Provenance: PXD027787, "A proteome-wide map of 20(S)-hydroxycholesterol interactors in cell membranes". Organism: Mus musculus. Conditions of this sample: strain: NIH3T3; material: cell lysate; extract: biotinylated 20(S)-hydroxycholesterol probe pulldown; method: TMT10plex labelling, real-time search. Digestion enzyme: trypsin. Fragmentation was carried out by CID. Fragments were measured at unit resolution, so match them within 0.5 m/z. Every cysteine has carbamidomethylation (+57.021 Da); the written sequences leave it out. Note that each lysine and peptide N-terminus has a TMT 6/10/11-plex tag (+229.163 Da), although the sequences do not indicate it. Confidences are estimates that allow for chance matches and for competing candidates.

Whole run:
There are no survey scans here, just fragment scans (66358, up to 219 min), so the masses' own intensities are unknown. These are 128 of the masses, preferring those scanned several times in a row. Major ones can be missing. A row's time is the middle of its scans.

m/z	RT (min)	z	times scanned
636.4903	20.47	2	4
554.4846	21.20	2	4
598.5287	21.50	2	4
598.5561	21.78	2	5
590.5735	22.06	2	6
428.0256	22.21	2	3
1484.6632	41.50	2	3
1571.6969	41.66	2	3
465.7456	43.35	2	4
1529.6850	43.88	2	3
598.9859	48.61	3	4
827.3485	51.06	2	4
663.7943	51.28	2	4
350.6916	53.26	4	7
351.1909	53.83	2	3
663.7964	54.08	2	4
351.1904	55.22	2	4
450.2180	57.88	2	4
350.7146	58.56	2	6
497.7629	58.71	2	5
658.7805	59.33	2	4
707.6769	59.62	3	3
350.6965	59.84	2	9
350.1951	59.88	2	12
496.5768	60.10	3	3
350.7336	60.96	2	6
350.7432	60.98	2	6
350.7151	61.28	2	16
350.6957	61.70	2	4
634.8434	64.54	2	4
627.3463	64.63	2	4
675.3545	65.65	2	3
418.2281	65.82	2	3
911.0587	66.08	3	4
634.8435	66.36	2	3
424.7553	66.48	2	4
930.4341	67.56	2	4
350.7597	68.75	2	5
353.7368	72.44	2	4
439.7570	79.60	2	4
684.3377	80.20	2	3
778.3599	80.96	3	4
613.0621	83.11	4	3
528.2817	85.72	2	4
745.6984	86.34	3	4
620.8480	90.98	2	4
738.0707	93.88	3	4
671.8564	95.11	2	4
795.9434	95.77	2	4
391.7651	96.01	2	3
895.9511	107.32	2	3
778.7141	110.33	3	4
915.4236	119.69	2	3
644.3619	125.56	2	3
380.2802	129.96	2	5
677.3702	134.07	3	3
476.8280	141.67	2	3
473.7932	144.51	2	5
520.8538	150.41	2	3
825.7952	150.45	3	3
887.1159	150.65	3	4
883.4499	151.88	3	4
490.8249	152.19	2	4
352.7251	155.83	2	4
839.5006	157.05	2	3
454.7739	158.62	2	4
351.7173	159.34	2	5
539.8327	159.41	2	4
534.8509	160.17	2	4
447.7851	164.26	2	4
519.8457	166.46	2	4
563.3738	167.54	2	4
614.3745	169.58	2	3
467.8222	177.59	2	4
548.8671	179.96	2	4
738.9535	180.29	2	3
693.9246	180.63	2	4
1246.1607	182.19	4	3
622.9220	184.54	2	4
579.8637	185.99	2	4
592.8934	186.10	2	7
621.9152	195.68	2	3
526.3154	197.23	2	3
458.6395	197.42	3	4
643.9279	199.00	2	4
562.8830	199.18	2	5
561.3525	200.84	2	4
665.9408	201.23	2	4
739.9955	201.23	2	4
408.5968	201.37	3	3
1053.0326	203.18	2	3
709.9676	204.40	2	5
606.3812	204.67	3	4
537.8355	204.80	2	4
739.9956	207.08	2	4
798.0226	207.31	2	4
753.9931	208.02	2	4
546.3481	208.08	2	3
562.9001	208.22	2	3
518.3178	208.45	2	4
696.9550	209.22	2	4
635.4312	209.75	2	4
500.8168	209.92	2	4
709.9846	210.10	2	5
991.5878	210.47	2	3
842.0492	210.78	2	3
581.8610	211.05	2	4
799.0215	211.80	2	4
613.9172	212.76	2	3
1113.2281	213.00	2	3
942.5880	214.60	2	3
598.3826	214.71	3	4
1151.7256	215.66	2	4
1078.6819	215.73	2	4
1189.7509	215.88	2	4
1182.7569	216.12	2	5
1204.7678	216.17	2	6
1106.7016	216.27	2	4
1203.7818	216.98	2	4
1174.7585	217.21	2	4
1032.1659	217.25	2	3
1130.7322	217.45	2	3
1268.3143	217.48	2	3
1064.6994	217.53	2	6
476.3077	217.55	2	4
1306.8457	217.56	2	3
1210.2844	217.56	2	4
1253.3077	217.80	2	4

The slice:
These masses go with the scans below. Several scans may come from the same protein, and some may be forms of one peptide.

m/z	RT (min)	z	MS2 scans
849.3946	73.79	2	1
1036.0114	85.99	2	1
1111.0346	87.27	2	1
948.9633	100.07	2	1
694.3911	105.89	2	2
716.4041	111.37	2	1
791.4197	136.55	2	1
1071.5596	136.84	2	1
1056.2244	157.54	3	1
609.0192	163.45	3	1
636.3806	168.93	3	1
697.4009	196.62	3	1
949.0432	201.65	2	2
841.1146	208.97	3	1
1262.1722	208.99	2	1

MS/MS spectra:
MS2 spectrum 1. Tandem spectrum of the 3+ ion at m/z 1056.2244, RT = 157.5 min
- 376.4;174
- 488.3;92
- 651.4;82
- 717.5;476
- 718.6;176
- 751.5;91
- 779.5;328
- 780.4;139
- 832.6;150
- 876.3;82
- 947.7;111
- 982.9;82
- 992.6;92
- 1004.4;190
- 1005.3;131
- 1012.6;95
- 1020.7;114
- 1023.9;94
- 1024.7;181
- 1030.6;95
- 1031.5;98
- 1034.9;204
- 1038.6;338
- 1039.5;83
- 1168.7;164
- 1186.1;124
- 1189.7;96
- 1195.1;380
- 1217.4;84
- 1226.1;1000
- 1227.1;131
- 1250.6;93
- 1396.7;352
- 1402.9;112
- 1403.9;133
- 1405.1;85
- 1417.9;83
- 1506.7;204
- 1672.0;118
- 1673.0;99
ID: EEYQPATPGLGMFVEVKDPEDK (confidence 0.99)
Fragment ions: 376.4 = y1; 717.5 = y4; 832.6 = y5; 1189.7 = y6; 1417.9 = y8; 1195.1 = y18^2; 488.3 = b2; 651.4 = b3; 779.5 = b4; 947.7 = b6; 1030.6 = b7-18; 1031.5 = b7-17; 718.6 = y4+i; 780.4 = b4+i

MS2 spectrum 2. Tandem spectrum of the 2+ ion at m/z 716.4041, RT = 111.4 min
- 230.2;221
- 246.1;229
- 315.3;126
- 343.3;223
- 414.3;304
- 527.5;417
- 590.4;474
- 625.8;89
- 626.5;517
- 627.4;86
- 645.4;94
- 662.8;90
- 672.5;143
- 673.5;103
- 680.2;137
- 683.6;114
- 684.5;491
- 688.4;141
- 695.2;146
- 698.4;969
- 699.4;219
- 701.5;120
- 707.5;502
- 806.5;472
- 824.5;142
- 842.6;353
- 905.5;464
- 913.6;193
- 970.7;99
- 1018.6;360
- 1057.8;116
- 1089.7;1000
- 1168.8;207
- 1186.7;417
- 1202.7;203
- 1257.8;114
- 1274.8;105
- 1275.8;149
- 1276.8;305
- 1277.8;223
ID: IALVSEAGSEAR (confidence 0.99)
Fragment ions: 246.1 = y2; 590.4 = y6; 806.5 = y8; 905.5 = y9; 1018.6 = y10; 1089.7 = y11; 343.3 = b1; 414.3 = b2; 527.5 = b3; 626.5 = b4; 842.6 = b6; 913.6 = b7; 970.7 = b8; 1057.8 = b9; 1186.7 = b10; 1257.8 = b11; 701.5 = y7-18; 824.5 = b6-18; 1168.8 = b10-18; 315.3 = a1; 707.5 = precursor-18^2; 627.4 = b4+i

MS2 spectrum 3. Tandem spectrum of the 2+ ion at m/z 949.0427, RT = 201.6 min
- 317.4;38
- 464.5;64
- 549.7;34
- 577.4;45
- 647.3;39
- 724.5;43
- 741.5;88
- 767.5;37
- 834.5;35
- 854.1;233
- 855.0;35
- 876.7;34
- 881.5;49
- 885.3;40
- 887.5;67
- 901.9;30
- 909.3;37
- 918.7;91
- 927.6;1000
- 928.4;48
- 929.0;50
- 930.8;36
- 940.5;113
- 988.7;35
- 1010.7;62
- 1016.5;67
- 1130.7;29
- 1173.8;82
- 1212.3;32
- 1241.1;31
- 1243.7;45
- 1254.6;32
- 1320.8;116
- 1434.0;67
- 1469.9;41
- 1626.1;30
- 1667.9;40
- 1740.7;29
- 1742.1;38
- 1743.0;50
ID: SFIFYENLLLGVPR (confidence 0.99)
Fragment ions: 767.5 = y7; 881.5 = y8; 1010.7 = y9; 1173.8 = y10; 1320.8 = y11; 1434.0 = y12; 317.4 = b1; 464.5 = b2; 577.4 = b3; 724.5 = b4; 887.5 = b5; 1016.5 = b6; 1130.7 = b7; 1243.7 = b8; 1469.9 = b10; 1626.1 = b12; 988.7 = a6

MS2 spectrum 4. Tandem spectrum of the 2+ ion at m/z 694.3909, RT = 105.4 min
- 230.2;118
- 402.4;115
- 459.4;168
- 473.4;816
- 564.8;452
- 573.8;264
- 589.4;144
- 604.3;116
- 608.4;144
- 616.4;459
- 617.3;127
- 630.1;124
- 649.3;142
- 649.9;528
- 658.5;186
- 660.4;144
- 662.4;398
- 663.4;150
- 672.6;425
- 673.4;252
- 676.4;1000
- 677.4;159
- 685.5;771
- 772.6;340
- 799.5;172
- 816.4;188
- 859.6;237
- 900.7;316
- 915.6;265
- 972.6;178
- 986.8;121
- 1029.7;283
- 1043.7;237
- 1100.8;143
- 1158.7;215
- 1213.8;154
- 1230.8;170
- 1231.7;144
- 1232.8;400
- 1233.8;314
ID: EETAAQLAGLR (confidence 0.99)
Fragment ions: 799.5 = y8; 900.7 = y9; 1029.7 = y10; 589.4 = b3; 660.4 = b4; 859.6 = b6; 972.6 = b7; 1043.7 = b8; 1100.8 = b9; 1213.8 = b10; 685.5 = precursor-18^2

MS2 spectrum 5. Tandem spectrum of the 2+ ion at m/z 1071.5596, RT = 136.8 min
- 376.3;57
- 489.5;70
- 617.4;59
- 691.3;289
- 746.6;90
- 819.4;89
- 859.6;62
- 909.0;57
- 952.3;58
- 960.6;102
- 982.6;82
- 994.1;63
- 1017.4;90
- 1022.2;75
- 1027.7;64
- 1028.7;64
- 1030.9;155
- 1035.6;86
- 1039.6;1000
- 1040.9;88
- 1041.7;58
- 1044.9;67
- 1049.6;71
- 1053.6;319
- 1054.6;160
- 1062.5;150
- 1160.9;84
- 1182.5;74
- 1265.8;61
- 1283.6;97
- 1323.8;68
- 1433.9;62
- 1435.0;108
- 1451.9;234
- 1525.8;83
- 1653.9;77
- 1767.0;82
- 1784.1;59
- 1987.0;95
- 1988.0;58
ID: EGCDQYSLTIEQLK (confidence 0.99)
Fragment ions: 376.3 = y1; 489.5 = y2; 617.4 = y3; 746.6 = y4; 859.6 = y5; 960.6 = y6; 1160.9 = y8; 1323.8 = y9; 1451.9 = y10; 1784.1 = y13; 691.3 = b4; 819.4 = b5; 982.6 = b6; 1182.5 = b8; 1283.6 = b9; 1525.8 = b11; 1653.9 = b12; 1767.0 = b13; 1433.9 = y10-18; 1435.0 = y10-17; 1265.8 = b9-18; 1062.5 = precursor-18^2

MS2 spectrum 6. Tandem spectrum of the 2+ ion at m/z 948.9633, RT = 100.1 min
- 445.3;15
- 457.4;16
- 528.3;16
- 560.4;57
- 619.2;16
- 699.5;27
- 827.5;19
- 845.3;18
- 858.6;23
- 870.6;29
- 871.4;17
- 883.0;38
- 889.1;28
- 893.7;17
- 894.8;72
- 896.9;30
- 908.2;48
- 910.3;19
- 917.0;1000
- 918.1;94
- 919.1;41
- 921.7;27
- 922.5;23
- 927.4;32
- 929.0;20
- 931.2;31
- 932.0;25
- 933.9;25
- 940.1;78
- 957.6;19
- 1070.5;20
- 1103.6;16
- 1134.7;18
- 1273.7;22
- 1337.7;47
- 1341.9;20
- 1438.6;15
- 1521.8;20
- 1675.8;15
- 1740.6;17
ID: SQDSM(+15.99)YLQYCK (confidence 0.90)
Fragment ions: 699.5 = y3; 827.5 = y4; 1337.7 = y8; 560.4 = b3; 957.6 = b6; 1521.8 = b10; 940.1 = precursor-18^2

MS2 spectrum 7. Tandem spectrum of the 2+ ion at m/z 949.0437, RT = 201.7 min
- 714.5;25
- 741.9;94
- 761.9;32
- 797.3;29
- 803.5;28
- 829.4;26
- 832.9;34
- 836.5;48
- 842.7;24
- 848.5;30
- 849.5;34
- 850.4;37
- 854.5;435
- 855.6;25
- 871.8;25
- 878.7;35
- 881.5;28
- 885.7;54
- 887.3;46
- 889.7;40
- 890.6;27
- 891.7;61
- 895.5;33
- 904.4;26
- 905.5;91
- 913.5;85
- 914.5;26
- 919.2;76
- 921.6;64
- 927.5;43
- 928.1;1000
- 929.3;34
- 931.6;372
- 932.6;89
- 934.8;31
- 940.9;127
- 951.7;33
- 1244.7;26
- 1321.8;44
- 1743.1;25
ID: SFIFYENLLLGVPR (confidence 0.60); none of these (confidence 0.40)
Fragment ions: 881.5 = y8; 887.3 = b5; 940.9 = precursor-17^2

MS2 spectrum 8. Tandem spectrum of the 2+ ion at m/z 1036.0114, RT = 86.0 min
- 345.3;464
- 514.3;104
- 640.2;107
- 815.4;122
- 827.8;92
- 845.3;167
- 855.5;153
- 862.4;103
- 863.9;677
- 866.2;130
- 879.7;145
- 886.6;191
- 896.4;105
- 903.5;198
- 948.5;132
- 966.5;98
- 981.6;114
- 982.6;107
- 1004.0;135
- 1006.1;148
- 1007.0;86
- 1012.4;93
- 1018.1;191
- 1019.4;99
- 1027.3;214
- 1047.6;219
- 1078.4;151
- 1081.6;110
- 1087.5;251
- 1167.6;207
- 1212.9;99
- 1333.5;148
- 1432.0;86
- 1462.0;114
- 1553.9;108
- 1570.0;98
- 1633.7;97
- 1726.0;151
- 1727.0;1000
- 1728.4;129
ID: DPPAGASASPSPPLSSCSR isolated at M+1 (confidence 0.60); none of these (confidence 0.40)
Fragment ions: 903.5 = y8; 1087.5 = y10; 1726.0 = y18; 345.3 = b1; 1167.6 = b11

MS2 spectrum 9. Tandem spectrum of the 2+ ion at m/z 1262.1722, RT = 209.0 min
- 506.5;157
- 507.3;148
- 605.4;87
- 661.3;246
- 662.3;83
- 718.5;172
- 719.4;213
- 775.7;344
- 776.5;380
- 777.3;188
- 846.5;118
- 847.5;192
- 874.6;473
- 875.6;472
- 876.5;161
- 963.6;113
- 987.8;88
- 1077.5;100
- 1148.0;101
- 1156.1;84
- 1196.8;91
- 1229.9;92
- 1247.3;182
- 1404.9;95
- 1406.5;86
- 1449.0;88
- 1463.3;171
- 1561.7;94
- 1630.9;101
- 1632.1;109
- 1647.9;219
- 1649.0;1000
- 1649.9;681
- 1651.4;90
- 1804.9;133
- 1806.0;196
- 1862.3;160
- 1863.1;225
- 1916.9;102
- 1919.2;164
ID: FEVLGVPFSLQLWDTAGQER isolated at M+2 (confidence 0.85); none of these (confidence 0.15)
Fragment ions: 661.3 = y6; 776.5 = y7; 1647.9 = y14; 1916.9 = y17; 506.5 = b2; 605.4 = b3; 718.5 = b4; 775.7 = b5; 874.6 = b6; 1630.9 = y14-17; 846.5 = a6; 662.3 = y6+i; 1632.1 = y14-17+i

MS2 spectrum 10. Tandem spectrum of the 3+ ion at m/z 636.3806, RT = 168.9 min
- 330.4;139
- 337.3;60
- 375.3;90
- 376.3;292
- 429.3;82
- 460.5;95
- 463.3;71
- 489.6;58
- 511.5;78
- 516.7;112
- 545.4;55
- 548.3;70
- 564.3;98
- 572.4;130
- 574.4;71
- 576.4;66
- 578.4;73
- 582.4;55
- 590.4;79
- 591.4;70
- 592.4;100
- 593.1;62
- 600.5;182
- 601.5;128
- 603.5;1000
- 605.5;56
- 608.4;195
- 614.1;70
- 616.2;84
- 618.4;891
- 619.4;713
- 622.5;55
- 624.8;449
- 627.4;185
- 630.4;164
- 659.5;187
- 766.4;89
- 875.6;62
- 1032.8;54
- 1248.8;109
ID: TLSQLFIDTPVSK (confidence 0.90)
Fragment ions: 376.3 = y1; 463.3 = y2; 875.6 = y6; 460.5 = b6^2; 1032.8 = b7; 516.7 = b7^2; 574.4 = b8^2; 766.4 = b12^2; 545.4 = y3-17; 429.3 = y6-18^2; 330.4 = y4^2 or b4^2; 616.2 = y9-18^2 or b9-18^2; 624.8 = y9^2 or b9^2; 659.5 = y4 or b4; 1248.8 = y9 or b9; 630.4 = precursor-18^3

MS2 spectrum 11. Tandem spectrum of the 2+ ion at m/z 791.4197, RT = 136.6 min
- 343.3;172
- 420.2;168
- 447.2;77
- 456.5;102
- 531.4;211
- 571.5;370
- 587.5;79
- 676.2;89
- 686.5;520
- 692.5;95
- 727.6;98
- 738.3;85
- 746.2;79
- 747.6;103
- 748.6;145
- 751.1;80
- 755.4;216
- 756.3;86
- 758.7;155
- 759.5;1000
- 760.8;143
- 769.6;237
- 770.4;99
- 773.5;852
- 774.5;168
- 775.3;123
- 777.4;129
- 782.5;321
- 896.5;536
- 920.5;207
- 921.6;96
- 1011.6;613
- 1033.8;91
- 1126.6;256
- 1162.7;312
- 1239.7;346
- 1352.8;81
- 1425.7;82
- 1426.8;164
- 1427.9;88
ID: ILDDSFIEGTSR (confidence 0.99)
Fragment ions: 420.2 = y4; 896.5 = y8; 1011.6 = y9; 1126.6 = y10; 1239.7 = y11; 343.3 = b1; 456.5 = b2; 571.5 = b3; 686.5 = b4; 773.5 = b5; 920.5 = b6; 1033.8 = b7; 1162.7 = b8; 531.4 = y5-18; 755.4 = b5-18; 782.5 = precursor-18^2; 756.3 = b5-18+i; 774.5 = b5+i; 921.6 = b6+i

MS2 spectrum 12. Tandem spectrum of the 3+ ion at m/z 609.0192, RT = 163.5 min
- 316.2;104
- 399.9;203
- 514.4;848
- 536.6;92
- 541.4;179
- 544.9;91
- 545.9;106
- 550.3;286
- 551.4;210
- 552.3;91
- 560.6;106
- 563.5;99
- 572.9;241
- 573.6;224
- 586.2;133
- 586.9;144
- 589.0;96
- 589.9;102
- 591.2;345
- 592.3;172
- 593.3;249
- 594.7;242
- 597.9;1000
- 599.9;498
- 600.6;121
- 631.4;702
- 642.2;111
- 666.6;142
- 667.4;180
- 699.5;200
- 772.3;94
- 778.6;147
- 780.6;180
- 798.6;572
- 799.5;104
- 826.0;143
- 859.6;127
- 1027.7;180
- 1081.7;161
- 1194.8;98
ID: NLLEVPADLPPYVR (confidence 0.90)
Fragment ions: 631.4 = y5; 859.6 = y7; 1027.7 = y9; 514.4 = y9^2; 699.5 = b4; 798.6 = b5; 1081.7 = b8; 541.4 = b8^2; 1194.8 = b9; 597.9 = b9^2; 826.0 = b13^2; 780.6 = b5-18; 589.0 = b9-18^2; 316.2 = y5^2 or a1; 799.5 = b5+i

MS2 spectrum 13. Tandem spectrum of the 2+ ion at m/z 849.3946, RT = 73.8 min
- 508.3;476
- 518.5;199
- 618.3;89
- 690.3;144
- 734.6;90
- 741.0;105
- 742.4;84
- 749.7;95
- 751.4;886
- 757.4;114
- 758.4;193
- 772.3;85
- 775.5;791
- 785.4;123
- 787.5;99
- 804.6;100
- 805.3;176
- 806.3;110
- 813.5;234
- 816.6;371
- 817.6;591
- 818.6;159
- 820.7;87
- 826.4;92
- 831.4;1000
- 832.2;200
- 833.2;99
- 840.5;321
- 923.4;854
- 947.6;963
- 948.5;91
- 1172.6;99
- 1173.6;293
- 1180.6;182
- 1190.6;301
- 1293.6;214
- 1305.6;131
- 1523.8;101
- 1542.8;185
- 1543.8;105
ID: YDQDGDQELTER (confidence 0.99)
Fragment ions: 518.5 = y4; 775.5 = y6; 947.6 = y8; 1190.6 = y10; 1305.6 = y11; 508.3 = b2; 751.4 = b4; 923.4 = b6; 1180.6 = b8; 1293.6 = b9; 1523.8 = b11; 757.4 = y6-18; 758.4 = y6-17; 1172.6 = y10-18; 1173.6 = y10-17; 618.3 = b3-18; 840.5 = precursor-18^2; 948.5 = y8+i

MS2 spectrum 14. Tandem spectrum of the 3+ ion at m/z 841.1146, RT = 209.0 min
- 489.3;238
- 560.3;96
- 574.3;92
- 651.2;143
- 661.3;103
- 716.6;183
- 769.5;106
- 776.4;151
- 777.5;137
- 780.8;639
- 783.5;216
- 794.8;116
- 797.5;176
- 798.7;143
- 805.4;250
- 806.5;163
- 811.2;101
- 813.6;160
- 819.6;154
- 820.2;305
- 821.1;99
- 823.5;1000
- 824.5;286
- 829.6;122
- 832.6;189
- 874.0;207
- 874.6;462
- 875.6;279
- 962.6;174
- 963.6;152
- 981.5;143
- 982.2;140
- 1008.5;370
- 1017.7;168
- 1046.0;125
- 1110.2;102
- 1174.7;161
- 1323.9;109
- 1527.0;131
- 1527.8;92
ID: FEVLGVPFSLQLWDTAGQER (confidence 0.90)
Fragment ions: 489.3 = y4; 560.3 = y5; 661.3 = y6; 776.4 = y7; 962.6 = y8; 1008.5 = y18^2; 874.6 = b6; 780.8 = b12^2; 981.5 = b15^2; 1046.0 = b17^2; 874.0 = y15^2 or b13^2; 875.6 = b6+i

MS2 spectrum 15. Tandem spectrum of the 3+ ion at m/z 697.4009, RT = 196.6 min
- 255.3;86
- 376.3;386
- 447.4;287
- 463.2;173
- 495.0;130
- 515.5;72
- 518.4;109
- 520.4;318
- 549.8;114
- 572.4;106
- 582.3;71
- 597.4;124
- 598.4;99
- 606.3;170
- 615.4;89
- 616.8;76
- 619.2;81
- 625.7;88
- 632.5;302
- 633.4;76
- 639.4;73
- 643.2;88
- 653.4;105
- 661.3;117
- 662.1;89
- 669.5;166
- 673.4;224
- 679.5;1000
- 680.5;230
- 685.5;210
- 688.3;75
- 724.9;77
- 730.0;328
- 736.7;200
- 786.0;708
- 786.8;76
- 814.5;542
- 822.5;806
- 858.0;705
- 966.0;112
ID: ENDPSNVLLFLVGSK (confidence 0.90)
Fragment ions: 376.3 = y1; 463.2 = y2; 520.4 = y3; 619.2 = y4; 685.5 = b4; 549.8 = b8^2; 606.3 = b9^2; 736.7 = b11^2; 786.0 = b12^2; 814.5 = b13^2; 858.0 = b14^2; 597.4 = b9-18^2

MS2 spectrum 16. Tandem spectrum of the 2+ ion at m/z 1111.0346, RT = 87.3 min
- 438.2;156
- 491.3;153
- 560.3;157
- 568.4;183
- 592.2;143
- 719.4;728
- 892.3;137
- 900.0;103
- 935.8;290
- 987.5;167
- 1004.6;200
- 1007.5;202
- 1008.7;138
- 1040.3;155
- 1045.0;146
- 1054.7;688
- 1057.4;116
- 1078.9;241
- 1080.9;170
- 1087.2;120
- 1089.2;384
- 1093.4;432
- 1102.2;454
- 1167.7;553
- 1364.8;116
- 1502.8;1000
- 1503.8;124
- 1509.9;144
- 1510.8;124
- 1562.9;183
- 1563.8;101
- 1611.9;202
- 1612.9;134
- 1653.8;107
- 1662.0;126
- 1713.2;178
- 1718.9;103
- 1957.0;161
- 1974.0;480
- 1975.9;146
ID: SGETN(+0.98)GYLDGTQAEPAAGPR (confidence 0.50); none of these (confidence 0.50)
Fragment ions: 568.4 = y6; 1054.7 = y11; 1502.8 = y15; 1718.9 = y17; 719.4 = b5; 1167.7 = b9; 1653.8 = b14; 1102.2 = precursor-18^2; 1503.8 = y15+i

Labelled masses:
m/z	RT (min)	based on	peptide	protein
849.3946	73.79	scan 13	YDQDGDQELTER	Pkd2
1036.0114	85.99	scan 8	DPPAGASASPSPPLSSCSR isolated at M+1 (uncertain)	Pkd2, if the peptide is right
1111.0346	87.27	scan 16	SGETN(+0.98)GYLDGTQAEPAAGPR (uncertain)	Slc1a4, if the peptide is right
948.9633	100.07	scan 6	SQDSM(+15.99)YLQYCK	Zdhhc6
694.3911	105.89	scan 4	EETAAQLAGLR	Pkd2
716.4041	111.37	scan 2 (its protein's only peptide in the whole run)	IALVSEAGSEAR	Tmem63a (rests on one peptide)
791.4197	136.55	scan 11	ILDDSFIEGTSR	Zdhhc6
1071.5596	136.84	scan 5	EGCDQYSLTIEQLK	Zdhhc6
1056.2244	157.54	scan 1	EEYQPATPGLGMFVEVKDPEDK	Tmed9
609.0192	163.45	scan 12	NLLEVPADLPPYVR	Tpbg
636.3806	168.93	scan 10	TLSQLFIDTPVSK	Pkd2
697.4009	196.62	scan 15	ENDPSNVLLFLVGSK	Rab34
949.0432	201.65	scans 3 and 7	SFIFYENLLLGVPR	Pkd2
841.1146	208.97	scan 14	FEVLGVPFSLQLWDTAGQER	Rab34
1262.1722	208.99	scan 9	FEVLGVPFSLQLWDTAGQER isolated at M+2	Rab34

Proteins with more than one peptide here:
- Scans 3, 4, 10 and 13: 4 peptides of Polycystin-2 (Pkd2, O35245). These scans cover residues 250-262, 305-318, 398-408 and 760-771 of its 966 residues. Scans 7 and 8 may belong here too.
- Scans 5, 6 and 11: 3 peptides of Palmitoyltransferase ZDHHC6 (Zdhhc6, Q9CPV7). These scans cover residues 92-102, 293-306 and 372-383 of its 413 residues.
- Scans 9, 14 and 15: 2 peptides of Ras-related protein Rab-34 (Rab34, Q64008). These scans cover residues 94-113 and 153-167 of its 259 residues.